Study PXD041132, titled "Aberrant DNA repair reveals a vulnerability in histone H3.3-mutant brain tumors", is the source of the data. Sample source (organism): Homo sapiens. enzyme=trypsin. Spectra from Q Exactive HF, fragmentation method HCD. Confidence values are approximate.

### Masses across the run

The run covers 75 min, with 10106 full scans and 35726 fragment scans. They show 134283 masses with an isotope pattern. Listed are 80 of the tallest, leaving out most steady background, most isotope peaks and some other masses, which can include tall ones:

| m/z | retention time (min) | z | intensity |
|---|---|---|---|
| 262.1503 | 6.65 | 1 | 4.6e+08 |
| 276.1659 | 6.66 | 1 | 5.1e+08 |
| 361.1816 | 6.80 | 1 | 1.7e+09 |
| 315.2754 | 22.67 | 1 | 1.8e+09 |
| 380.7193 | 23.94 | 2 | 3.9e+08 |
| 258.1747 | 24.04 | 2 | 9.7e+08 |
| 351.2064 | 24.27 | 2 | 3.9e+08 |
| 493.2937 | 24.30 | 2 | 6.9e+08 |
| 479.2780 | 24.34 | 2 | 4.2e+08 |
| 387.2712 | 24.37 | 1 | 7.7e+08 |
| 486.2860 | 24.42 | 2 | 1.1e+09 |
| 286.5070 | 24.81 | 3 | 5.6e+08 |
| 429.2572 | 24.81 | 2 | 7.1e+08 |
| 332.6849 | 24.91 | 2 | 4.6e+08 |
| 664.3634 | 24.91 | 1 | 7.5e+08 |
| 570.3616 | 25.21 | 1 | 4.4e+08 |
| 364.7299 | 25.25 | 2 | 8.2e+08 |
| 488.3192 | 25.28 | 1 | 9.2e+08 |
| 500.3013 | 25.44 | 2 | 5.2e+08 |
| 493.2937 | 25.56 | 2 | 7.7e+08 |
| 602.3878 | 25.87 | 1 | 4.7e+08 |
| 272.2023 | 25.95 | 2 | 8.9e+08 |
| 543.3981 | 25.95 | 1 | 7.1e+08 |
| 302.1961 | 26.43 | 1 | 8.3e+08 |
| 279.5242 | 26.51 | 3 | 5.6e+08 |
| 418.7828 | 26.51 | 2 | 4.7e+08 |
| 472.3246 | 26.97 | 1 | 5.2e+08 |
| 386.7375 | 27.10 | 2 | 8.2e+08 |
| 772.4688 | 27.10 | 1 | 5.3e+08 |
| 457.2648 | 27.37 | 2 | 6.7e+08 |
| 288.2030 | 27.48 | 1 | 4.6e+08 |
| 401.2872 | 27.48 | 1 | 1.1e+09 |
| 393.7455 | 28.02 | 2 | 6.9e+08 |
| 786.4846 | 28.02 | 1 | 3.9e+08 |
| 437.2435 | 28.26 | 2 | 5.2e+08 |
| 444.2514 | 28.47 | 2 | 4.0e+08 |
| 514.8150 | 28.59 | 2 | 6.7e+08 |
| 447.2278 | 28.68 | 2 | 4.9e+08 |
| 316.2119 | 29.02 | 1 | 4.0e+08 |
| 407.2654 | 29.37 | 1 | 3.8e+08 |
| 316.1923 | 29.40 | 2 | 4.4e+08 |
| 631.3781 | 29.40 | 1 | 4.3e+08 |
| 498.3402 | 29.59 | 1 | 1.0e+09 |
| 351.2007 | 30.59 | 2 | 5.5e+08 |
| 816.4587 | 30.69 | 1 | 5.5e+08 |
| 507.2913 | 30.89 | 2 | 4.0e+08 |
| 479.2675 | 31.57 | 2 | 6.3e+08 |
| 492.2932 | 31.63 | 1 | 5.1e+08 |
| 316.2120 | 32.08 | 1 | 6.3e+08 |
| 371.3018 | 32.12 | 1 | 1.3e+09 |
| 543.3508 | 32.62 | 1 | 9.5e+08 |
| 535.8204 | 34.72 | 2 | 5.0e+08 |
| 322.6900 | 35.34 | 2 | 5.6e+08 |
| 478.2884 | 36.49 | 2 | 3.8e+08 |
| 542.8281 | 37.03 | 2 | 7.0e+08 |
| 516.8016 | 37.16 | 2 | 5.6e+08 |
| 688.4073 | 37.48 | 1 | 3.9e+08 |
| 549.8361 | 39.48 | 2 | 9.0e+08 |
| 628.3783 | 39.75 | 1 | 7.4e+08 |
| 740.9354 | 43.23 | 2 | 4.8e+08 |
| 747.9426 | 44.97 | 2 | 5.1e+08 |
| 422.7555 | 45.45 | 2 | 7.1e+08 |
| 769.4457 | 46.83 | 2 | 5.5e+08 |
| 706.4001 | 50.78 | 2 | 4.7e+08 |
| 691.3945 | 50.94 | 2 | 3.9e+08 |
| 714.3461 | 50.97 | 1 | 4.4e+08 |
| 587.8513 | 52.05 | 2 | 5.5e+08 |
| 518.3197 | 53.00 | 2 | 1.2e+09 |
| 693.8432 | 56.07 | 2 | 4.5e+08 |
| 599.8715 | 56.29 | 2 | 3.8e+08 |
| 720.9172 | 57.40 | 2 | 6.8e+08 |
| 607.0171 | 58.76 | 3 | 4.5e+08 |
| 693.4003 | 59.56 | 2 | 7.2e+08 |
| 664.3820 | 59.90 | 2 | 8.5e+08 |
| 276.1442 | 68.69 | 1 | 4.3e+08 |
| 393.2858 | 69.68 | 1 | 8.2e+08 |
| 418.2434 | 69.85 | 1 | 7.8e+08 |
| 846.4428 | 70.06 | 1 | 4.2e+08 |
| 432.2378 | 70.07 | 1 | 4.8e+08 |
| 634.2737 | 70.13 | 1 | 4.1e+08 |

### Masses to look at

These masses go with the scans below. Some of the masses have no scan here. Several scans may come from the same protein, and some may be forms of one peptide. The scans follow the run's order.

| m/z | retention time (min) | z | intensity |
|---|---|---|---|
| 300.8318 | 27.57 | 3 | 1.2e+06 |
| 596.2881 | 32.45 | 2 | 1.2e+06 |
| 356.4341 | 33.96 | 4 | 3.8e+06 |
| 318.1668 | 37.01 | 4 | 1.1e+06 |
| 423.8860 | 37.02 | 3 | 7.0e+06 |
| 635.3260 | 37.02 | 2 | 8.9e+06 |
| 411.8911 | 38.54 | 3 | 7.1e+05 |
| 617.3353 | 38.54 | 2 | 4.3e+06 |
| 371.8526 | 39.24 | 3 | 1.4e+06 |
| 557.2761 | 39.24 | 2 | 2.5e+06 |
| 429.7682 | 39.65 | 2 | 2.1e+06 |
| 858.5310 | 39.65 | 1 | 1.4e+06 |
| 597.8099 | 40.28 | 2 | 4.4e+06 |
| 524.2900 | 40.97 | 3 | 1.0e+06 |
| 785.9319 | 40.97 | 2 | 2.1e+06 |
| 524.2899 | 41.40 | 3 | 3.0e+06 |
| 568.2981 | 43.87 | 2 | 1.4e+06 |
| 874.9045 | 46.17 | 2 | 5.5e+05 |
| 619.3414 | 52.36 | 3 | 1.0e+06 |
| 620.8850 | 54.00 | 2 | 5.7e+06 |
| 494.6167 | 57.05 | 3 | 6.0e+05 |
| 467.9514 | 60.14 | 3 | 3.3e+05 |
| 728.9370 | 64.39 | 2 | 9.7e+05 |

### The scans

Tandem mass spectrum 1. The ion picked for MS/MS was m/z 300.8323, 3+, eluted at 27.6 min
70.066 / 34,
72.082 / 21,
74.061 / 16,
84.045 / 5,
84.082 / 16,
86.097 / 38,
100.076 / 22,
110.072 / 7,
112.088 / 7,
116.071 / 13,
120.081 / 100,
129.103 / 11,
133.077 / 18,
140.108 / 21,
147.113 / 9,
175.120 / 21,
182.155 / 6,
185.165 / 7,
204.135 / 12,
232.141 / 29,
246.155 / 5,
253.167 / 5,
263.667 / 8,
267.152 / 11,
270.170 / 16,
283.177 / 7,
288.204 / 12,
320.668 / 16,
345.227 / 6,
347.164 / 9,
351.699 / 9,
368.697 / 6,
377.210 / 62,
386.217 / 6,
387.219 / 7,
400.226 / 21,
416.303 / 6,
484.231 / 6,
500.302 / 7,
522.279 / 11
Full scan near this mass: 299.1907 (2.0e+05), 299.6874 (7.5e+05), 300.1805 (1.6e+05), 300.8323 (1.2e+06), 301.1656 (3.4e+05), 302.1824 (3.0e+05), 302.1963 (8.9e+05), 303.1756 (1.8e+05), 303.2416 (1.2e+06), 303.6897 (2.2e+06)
ID: FLRHDGR
Reliability: confident, 99%
Annotation:
y1+ +R	175.12
y2+ +G	232.14
y3+ +D	347.16
y4+ +H	484.23
y5++ +R	320.67
y6++ +L	377.21
y6-NH3++	368.70
LRHD internal	522.28
immonium L/I	86.10
immonium H	110.07
immonium R-NH3	112.09
immonium F	120.08

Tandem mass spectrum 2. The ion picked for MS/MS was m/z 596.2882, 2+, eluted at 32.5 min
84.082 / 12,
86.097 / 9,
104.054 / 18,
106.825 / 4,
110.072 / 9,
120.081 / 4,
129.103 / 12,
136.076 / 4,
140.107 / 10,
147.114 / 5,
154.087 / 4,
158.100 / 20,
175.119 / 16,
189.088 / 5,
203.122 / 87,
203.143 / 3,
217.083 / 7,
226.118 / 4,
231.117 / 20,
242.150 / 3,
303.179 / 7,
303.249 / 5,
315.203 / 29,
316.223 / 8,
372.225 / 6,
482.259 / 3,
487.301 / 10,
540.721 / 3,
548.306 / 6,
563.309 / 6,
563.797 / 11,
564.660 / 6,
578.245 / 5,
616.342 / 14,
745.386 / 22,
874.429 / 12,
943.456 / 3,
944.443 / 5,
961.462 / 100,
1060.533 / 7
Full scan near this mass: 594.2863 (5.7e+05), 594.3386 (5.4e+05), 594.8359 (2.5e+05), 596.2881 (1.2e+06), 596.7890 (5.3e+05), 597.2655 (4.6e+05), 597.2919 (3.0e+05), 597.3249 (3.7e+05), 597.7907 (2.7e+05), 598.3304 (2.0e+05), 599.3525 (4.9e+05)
ID: MVSEEEK[+56.0262]QR
Reliability: fairly confident, 90%
Annotation:
y1+ +R	175.12
y2+ +Q	303.18
y3+ +K[+56.0262]	487.30
y4+ +E	616.34
y5+ +E	745.39
y6+ +E	874.43
y7+ +S	961.46
y8+ +V	1060.53
b2+ +MV	231.12
y7-H2O+	943.46
y7-NH3+	944.44
a2+	203.12
SE-CO internal	189.09
SE internal	217.08
immonium M	104.05

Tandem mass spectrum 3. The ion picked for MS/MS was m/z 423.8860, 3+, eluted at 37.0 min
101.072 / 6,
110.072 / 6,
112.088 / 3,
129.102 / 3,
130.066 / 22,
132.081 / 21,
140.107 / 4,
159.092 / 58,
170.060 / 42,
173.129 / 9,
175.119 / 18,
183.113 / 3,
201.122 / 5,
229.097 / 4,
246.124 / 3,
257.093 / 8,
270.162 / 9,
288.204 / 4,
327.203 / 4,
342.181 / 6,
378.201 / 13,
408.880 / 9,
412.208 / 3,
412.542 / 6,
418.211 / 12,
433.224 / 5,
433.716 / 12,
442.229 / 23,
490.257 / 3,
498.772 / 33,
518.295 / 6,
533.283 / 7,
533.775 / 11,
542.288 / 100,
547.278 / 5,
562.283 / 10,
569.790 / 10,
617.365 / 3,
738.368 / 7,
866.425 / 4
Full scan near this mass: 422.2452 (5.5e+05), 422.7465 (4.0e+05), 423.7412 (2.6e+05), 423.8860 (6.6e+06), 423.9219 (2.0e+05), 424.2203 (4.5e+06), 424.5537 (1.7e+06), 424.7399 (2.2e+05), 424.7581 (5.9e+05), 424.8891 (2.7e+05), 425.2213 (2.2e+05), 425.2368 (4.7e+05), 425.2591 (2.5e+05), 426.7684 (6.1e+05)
ID: WSLQSEAHRR
Reliability: confident, 99%
Annotation:
y1+ +R	175.12
y4++ +AHR	270.16
y6++ +SE	378.20
y7++ +Q	442.23
y8++ +L	498.77
y9++ +S	542.29
y6-NH3+	738.37
y7-NH3+	866.43
y7-H2O++	433.22
y7-NH3++	433.72
y8-NH3++	490.26
y9-H2O++	533.28
y9-NH3++	533.78
a2+	246.12
precursor-NH3+++	418.21
SL-CO internal	173.13
SL-H2O internal	183.11
SL internal	201.12
immonium Q	101.07
immonium H	110.07
immonium R-NH3	112.09
immonium W	159.09

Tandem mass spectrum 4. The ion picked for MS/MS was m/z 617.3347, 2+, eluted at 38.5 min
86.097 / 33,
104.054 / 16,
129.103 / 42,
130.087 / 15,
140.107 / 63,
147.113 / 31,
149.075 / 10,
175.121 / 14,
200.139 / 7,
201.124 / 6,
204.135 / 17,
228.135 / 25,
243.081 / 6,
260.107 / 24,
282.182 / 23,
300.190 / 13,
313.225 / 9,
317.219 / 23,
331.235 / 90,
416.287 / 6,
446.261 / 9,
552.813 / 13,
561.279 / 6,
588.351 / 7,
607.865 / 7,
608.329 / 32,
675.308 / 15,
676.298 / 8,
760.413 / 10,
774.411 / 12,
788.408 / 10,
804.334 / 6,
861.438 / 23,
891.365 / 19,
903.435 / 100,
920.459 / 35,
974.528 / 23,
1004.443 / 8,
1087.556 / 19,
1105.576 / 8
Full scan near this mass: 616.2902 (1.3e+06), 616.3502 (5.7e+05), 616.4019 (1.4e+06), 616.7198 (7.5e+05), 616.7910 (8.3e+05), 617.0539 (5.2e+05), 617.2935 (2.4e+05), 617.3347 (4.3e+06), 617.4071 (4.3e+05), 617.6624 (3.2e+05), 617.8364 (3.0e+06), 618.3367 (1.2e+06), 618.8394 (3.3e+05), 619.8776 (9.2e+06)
ID: ERFQNLDK[+56.0262]K
Reliability: fairly confident, 90%
Annotation:
y1+ +K	147.11
y2+ +K[+56.0262]	331.24
y3+ +D	446.26
y8++	552.81
b4+	561.28
b6+ +NL	788.41
b7+ +D	903.44
b8+ +K[+56.0262]	1087.56
y1-H2O+	129.10
y1-NH3+	130.09
y2-H2O+	313.23
a6+	760.41
precursor-H2O++	608.33
NL-CO internal	200.14
NL internal	228.14
immonium L/I	86.10

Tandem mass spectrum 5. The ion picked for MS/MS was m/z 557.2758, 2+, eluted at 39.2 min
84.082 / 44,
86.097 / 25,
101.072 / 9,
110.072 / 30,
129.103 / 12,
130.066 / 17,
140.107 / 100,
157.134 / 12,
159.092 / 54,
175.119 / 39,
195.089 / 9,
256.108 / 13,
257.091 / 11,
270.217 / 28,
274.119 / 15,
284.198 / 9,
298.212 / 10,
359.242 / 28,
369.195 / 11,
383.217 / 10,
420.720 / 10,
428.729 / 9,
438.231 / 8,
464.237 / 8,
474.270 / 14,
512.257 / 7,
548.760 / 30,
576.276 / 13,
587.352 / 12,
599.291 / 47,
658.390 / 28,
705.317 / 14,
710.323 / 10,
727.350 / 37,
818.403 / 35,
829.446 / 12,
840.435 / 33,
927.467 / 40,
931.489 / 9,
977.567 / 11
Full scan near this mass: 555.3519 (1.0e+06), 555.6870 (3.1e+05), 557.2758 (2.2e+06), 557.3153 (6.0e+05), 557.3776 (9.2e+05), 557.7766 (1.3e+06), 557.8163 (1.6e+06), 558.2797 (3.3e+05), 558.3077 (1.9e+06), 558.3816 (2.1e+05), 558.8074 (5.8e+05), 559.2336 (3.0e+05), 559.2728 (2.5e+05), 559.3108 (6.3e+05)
Compared with scan 3, this peptide measures about 156.10 Da lighter. The peaks in common include scan 3's y1+. Shifted by that mass, divided by the ion's charge: that scan's y8++ to 420.72 (y7++ here), y9++ to 464.24 (y8++ here).
ID: WSLQSEAHR
Reliability: confident, 99%
Annotation:
y1+ +R	175.12
y3+ +AH	383.22
y4+ +E	512.26
y5+ +S	599.29
y6+ +Q	727.35
y7+ +L	840.44
y7++	420.72
y8+ +S	927.47
y8++	464.24
b2+ +WS	274.12
y6-NH3+	710.32
b2-H2O+	256.11
b3-H2O+	369.20
precursor-NH3++	548.76
immonium L/I	86.10
immonium Q	101.07
immonium H	110.07
immonium W	159.09

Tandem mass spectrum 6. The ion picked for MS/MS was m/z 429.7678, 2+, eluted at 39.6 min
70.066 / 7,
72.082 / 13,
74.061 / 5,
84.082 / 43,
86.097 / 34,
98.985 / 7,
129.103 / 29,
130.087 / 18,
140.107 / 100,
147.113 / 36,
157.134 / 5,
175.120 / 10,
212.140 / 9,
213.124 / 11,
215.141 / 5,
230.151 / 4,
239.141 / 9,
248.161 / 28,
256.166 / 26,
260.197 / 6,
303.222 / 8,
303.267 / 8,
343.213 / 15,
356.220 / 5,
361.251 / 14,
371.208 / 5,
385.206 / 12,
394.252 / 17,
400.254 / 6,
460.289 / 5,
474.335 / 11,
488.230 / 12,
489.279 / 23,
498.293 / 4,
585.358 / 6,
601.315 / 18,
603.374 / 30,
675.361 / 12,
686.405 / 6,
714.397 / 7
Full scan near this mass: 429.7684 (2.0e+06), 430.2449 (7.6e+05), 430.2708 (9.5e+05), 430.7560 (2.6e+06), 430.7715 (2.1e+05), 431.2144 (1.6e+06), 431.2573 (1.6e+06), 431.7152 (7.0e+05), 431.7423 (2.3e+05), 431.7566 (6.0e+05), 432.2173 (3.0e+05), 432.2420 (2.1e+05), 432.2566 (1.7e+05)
ID: AK[+56.0262]EILTK
Reliability: fairly confident, 90%
Annotation:
y1+ +K	147.11
y2+ +T	248.16
y3+ +L	361.25
y4+ +I	474.34
y5+ +E	603.37
y6++ +K[+56.0262]	394.25
b2+ +AK[+56.0262]	256.17
b3+ +E	385.21
b4+ +I	498.29
y1-H2O+	129.10
y1-NH3+	130.09
y2-H2O+	230.15
y5-H2O+	585.36
b2-NH3+	239.14
EIL internal	356.22
immonium T	74.06
immonium K-NH3	84.08
immonium L/I	86.10

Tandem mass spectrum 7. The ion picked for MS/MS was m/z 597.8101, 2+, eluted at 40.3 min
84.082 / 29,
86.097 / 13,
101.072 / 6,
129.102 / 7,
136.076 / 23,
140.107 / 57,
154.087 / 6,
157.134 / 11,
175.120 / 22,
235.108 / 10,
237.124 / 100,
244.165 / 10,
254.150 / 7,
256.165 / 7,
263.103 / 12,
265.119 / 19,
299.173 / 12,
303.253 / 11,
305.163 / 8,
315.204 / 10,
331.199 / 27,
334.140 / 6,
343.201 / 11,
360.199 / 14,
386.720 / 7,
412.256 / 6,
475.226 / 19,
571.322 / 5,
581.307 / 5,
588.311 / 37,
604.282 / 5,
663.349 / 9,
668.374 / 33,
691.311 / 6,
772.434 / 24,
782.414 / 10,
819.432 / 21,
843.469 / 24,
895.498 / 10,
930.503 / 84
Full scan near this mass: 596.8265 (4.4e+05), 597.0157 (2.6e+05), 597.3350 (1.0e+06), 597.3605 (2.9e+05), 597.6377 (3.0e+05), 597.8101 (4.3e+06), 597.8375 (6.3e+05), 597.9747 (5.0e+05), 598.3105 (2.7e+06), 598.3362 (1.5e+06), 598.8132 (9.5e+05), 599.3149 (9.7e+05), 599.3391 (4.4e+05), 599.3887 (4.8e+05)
ID: TYSAK[+56.0262]LDNAR
Reliability: fairly confident, 90%
Annotation:
y1+ +R	175.12
y3+ +NA	360.20
y4+ +D	475.23
y5+ +L	588.31
y6+ +K[+56.0262]	772.43
y6++	386.72
y7+ +A	843.47
y8+ +S	930.50
b2+ +TY	265.12
b3-H2O+	334.14
a2+	237.12
AK[+56.0262] internal	256.17
SAK[+56.0262] internal	343.20
immonium L/I	86.10
immonium Y	136.08

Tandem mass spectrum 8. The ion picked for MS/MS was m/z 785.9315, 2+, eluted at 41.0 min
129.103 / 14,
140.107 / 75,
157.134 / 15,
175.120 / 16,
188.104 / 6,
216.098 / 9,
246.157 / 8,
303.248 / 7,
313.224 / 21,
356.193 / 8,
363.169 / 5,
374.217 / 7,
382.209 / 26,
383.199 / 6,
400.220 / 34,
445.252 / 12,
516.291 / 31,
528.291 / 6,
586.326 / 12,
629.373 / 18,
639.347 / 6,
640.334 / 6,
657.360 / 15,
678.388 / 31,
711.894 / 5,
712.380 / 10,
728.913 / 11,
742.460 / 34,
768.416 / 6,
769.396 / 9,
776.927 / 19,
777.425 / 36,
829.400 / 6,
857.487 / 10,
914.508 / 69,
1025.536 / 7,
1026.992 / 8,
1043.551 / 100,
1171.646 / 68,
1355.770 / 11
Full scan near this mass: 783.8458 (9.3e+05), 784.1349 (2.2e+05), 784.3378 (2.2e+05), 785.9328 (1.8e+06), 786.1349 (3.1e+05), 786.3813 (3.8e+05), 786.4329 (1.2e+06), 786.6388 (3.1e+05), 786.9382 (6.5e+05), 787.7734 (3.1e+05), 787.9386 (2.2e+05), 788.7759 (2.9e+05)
ID: NTK[+56.0262]KEGDLIAAQAR
Reliability: fairly confident, 90%
Annotation:
y1+ +R	175.12
y2+ +A	246.16
y3+ +Q	374.22
y4+ +A	445.25
y5+ +A	516.29
y6+ +I	629.37
y7+ +L	742.46
y8+ +D	857.49
y9+ +G	914.51
y10+ +E	1043.55
y11+ +K	1171.65
y11++	586.33
y12+ +K[+56.0262]	1355.77
y12++	678.39
y13++ +T	728.91
b2+ +NT	216.10
b3+ +K[+56.0262]	400.22
b5+ +KE	657.36
b7+ +GD	829.40
b9++ +LI	528.29
y10-H2O+	1025.54
b3-H2O+	382.21
b5-H2O+	639.35
b5-NH3+	640.33
a2+	188.10
precursor-H2O++	776.93
precursor-NH3++	777.43
K[+56.0262]K internal	313.22

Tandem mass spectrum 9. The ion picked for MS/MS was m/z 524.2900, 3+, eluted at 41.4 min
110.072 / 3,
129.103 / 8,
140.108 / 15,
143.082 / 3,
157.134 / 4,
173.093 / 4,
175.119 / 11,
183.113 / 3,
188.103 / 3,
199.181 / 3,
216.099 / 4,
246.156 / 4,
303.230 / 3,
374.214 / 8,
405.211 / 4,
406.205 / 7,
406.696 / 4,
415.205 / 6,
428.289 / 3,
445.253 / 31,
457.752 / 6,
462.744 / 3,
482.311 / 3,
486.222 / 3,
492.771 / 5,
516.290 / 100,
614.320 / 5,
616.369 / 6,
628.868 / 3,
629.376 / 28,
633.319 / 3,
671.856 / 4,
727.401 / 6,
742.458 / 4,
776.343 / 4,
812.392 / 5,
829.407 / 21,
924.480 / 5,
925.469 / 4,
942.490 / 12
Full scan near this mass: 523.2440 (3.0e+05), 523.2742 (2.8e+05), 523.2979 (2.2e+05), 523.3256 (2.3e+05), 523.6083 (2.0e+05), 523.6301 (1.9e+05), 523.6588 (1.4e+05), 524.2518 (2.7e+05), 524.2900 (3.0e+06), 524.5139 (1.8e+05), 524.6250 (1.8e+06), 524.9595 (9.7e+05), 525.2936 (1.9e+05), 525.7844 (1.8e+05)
ID: NTK[+56.0262]KEGDLIAAQAR
Reliability: tentative, 45%
Alternative assignments: NTKK[+56.0262]EGDLIAAQAR (tentative, 40%)
Positional isomers that this scan does not fully resolve.
Annotation for the leading candidate:
y1+ +R	175.12
y2+ +A	246.16
y3+ +Q	374.21
y4+ +A	445.25
y5+ +A	516.29
y6+ +I	629.38
y7+ +L	742.46
y9++ +GD	457.75
b2+ +NT	216.10
b7+	829.41
b7++	415.21
b8+ +L	942.49
b7-H2O++	406.21
b7-NH3++	406.70
b8-H2O+	924.48
b8-NH3+	925.47
b8-H2O++	462.74
a2+	188.10
AA internal	143.08

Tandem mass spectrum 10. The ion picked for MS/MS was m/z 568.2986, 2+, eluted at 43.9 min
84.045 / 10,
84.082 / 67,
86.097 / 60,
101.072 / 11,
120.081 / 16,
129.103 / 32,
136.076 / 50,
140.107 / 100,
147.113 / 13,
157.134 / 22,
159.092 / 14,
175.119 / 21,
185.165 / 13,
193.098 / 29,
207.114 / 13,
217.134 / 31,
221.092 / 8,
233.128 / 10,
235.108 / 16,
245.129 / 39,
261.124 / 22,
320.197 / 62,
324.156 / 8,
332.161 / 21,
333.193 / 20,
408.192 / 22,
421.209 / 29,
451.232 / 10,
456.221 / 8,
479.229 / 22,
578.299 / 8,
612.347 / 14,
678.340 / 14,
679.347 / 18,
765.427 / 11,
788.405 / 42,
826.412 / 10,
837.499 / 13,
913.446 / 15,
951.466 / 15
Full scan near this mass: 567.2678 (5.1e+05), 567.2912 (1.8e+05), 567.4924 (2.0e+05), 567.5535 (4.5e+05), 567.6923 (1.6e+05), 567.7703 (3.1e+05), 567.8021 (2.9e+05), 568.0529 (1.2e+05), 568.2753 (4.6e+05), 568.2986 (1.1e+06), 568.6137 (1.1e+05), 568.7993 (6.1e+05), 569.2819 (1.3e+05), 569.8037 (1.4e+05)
ID: K[+56.0262]YGNANVWK
Reliability: leaning, 75%
Annotation:
y1+ +K	147.11
y2+ +W	333.19
y7+	788.41
y8+ +Y	951.47
y1-H2O+	129.10
a1+	157.13
a2+	320.20
immonium K-NH3	84.08
immonium Y	136.08
immonium W	159.09

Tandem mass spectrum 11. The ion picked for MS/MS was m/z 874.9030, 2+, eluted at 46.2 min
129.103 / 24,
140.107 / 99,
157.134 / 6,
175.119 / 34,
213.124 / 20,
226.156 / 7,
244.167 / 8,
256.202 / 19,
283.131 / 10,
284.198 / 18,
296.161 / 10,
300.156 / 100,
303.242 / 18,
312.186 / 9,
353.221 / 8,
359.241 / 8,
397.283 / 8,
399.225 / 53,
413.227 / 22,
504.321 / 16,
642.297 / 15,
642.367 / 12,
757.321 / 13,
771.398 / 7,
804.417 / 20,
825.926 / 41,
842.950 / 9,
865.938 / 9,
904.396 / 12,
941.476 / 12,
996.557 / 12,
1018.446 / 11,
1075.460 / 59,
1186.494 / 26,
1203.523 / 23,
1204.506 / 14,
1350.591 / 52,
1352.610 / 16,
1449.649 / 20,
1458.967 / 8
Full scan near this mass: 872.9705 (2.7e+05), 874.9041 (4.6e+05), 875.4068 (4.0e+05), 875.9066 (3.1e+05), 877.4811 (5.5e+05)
ID: DK[+56.0262]VFQGNFDNDTHR
Reliability: fairly confident, 90%
Annotation:
y1+ +R	175.12
y3+ +TH	413.23
y5+ +ND	642.30
y6+ +D	757.32
y7+ +F	904.40
y8+ +N	1018.45
y9+ +G	1075.46
y10+ +Q	1203.52
y11+ +F	1350.59
y12+ +V	1449.65
b2+ +DK[+56.0262]	300.16
b3+ +V	399.23
y10-NH3+	1186.49
b2-NH3+	283.13
K[+56.0262]V-CO internal	256.20
K[+56.0262]V internal	284.20

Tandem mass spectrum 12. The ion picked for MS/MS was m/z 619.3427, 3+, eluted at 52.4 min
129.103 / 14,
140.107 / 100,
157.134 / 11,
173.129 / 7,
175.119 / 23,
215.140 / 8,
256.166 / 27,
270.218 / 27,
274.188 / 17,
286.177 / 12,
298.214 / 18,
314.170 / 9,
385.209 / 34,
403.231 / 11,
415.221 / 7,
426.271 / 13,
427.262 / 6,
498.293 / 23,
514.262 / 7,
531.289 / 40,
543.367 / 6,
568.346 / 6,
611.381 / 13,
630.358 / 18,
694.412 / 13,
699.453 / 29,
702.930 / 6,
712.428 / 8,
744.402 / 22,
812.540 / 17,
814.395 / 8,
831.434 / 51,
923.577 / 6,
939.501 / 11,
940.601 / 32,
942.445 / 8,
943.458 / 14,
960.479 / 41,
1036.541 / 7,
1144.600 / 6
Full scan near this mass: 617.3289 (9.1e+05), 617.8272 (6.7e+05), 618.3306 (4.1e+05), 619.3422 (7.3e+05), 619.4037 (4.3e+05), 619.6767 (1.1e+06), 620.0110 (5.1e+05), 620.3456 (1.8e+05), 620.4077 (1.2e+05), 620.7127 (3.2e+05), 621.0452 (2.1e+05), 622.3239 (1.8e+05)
Compared with scan 6, the neutral mass is about 997.49 Da heavier. Shared peaks include scan 6's b2+, b3+ and b4+. Shifted by that mass: scan 6's y1+ to 1144.60 (y9+ here).
ID: AK[+56.0262]EILTK[+56.0262]ESNVQEVR
Reliability: fairly confident, 90%
Annotation:
y1+ +R	175.12
y2+ +V	274.19
y3+ +E	403.23
y4+ +Q	531.29
y5+ +V	630.36
y6+ +N	744.40
y7+ +S	831.43
y8+ +E	960.48
y9+ +K[+56.0262]	1144.60
b2+ +AK[+56.0262]	256.17
b3+ +E	385.21
b4+ +I	498.29
b5+ +L	611.38
b6+ +T	712.43
y4-NH3+	514.26
y8-NH3+	943.46
b6-H2O+	694.41
LT internal	215.14
TK[+56.0262] internal	286.18
K[+56.0262]E internal	314.17
TK[+56.0262]E internal	415.22

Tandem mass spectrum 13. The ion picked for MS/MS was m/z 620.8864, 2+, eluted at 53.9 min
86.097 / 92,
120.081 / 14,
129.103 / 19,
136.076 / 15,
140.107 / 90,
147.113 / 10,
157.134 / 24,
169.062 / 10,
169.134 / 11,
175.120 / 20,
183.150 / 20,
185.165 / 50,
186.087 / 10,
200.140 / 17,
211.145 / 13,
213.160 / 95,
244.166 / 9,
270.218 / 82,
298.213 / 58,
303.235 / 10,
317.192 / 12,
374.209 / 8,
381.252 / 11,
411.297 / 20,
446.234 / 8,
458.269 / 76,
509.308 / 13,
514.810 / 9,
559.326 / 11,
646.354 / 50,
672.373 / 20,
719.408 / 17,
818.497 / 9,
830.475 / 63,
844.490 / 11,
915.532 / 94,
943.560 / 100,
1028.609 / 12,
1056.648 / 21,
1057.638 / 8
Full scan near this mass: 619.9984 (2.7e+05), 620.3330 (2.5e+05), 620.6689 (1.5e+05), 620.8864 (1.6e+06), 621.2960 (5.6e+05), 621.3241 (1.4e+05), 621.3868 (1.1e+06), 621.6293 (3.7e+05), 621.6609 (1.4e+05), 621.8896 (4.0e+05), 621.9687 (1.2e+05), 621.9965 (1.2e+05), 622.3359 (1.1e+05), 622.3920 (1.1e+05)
ID: K[+56.0262]LIK[+56.0262]SLEAAR
Reliability: fairly confident, 90%
Annotation:
y1+ +R	175.12
y3+ +AA	317.19
y4+ +E	446.23
y5+ +L	559.33
y6+ +S	646.35
y7+ +K[+56.0262]	830.48
y8+ +I	943.56
y9+ +L	1056.65
b2+ +K[+56.0262]L	298.21
b3+ +I	411.30
a1+	157.13
a2+	270.22
immonium L/I	86.10

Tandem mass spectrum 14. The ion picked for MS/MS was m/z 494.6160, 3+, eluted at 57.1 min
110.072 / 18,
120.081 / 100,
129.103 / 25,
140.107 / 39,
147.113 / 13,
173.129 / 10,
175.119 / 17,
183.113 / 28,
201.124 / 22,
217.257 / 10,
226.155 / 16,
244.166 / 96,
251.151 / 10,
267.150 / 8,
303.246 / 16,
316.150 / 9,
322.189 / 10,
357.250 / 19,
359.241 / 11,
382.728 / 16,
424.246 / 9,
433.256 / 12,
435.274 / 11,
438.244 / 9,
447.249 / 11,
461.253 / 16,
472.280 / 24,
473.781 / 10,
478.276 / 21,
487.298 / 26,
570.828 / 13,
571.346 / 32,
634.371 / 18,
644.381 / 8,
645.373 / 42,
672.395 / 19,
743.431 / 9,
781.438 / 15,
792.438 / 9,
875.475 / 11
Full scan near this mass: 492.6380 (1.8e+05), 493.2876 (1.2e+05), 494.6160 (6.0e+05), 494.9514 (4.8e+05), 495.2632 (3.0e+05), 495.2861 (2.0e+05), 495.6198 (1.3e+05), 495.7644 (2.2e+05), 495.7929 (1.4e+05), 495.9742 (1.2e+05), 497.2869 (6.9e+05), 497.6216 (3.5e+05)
ID: not identified

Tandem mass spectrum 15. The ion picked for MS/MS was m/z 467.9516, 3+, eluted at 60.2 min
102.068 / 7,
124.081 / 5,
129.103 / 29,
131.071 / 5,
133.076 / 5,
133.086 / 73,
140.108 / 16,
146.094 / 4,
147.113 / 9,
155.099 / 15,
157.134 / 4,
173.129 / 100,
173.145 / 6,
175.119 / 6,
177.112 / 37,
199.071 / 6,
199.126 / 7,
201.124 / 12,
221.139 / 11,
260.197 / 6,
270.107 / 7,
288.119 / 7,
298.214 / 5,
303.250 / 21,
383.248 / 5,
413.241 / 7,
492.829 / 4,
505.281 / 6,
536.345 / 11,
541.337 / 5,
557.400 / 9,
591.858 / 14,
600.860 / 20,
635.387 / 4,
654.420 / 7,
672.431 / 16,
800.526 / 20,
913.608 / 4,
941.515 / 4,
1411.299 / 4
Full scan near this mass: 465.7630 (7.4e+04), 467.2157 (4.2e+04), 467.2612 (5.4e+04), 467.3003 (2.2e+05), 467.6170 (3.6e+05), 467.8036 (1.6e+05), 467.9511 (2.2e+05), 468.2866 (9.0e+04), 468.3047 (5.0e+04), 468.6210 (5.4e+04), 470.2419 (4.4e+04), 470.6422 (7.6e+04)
ID: SLESALKDLK[+56.0262]IK selected as M+1
Reliability: fairly confident, 90%
Annotation:
y1+ +K	147.11
y2+ +I	260.20
y4+ +LK[+56.0262]	557.40
y5+ +D	672.43
y6+ +K	800.53
y7+ +L	913.61
y8++ +A	492.83
y9++ +S	536.35
y10++ +E	600.86
b2+ +SL	201.12
y1-H2O+	129.10
y5-H2O+	654.42
y10-H2O++	591.86
a2+	173.13
ESA-H2O internal	270.11
ESA internal	288.12
LK[+56.0262] internal	298.21
DLK[+56.0262] internal	413.24
KDLK[+56.0262] internal	541.34

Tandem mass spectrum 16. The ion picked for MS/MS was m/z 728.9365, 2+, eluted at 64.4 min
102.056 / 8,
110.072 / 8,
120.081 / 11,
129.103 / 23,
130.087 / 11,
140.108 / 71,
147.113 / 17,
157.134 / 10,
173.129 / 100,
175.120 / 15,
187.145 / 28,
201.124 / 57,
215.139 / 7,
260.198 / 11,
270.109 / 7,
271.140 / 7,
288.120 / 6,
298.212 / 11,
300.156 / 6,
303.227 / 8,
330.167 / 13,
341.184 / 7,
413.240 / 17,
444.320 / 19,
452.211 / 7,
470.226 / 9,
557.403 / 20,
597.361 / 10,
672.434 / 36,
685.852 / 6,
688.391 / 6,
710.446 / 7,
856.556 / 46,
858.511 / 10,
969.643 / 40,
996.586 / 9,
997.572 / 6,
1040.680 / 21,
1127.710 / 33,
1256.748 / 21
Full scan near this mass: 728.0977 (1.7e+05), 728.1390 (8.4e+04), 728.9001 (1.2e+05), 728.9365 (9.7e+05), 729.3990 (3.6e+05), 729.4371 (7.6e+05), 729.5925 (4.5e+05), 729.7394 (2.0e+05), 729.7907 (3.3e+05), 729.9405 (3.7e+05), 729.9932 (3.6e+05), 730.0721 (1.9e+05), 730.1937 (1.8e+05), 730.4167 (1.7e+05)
ID: SLESALK[+56.0262]DLK[+56.0262]IK
Reliability: fairly confident, 90%
Annotation:
y1+ +K	147.11
y2+ +I	260.20
y3+ +K[+56.0262]	444.32
y4+ +L	557.40
y5+ +D	672.43
y6+ +K[+56.0262]	856.56
y7+ +L	969.64
y8+ +A	1040.68
y9+ +S	1127.71
y10+ +E	1256.75
b2+ +SL	201.12
b3+ +E	330.17
y1-H2O+	129.10
y1-NH3+	130.09
b5-H2O+	470.23
a2+	173.13
ESA-H2O internal	270.11
ESA internal	288.12
LK[+56.0262] internal	298.21
K[+56.0262]D internal	300.16
LK[+56.0262]D internal	413.24
K[+56.0262]DLK[+56.0262] internal	597.36
immonium E	102.06

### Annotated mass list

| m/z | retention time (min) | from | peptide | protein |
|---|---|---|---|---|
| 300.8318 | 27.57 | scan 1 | FLRHDGR | FSCN1 |
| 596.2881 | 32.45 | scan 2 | MVSEEEK[+56.0262]QR | CCDC43 |
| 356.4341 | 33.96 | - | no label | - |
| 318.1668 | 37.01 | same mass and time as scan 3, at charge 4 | WSLQSEAHRR | FSCN1 |
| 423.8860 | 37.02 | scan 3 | WSLQSEAHRR | FSCN1 |
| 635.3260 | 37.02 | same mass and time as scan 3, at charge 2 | WSLQSEAHRR | FSCN1 |
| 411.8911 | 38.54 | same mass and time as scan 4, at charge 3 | ERFQNLDK[+56.0262]K | ARPC1B |
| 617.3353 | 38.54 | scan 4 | ERFQNLDK[+56.0262]K | ARPC1B |
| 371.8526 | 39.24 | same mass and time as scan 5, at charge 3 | WSLQSEAHR | FSCN1 |
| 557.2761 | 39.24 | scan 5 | WSLQSEAHR | FSCN1 |
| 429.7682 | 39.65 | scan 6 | AK[+56.0262]EILTK | PPP2CA (or a close relative) |
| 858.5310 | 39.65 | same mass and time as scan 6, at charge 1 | AK[+56.0262]EILTK | PPP2CA (or a close relative) |
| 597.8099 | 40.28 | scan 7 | TYSAK[+56.0262]LDNAR | LMNA |
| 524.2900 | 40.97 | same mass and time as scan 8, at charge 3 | NTK[+56.0262]KEGDLIAAQAR | LMNA |
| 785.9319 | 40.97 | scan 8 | NTK[+56.0262]KEGDLIAAQAR | LMNA |
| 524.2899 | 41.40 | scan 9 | NTK[+56.0262]KEGDLIAAQAR (site uncertain) | LMNA |
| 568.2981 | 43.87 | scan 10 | K[+56.0262]YGNANVWK (uncertain) | PPP2CA (or a close relative), if the peptide is right |
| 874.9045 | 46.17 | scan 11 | DK[+56.0262]VFQGNFDNDTHR | EDIL3 |
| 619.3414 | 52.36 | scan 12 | AK[+56.0262]EILTK[+56.0262]ESNVQEVR | PPP2CA (or a close relative) |
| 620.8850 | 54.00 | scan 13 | K[+56.0262]LIK[+56.0262]SLEAAR | ETF1 |
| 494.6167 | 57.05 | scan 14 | no label | - |
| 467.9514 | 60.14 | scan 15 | SLESALKDLK[+56.0262]IK selected as M+1 | ARPC1B |
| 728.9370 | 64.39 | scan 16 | SLESALK[+56.0262]DLK[+56.0262]IK | ARPC1B |

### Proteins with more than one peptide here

- Scans 1, 3 and 5: 3 peptides of Fascin (FSCN1, Q16658). These scans cover residues 101-110 and 195-201 of its 493 residues.
- Scans 4, 15 and 16: 2 peptides of Actin-related protein 2/3 complex subunit 1B (ARPC1B, O15143). These scans cover residues 300-308 and 361-372 of its 372 residues.
- Scans 6 and 12: 2 peptides of Serine/threonine-protein phosphatase 2A catalytic subunit alpha isoform (PPP2CA, P67775). These scans cover residues 35-49 of its 309 residues. Each could also come from a close relative. Scan 10 may belong here too.
- Scans 7, 8 and 9: 2 peptides of Prelamin-A/C (LMNA, P02545). These scans cover residues 120-133 and 266-275 of its 664 residues.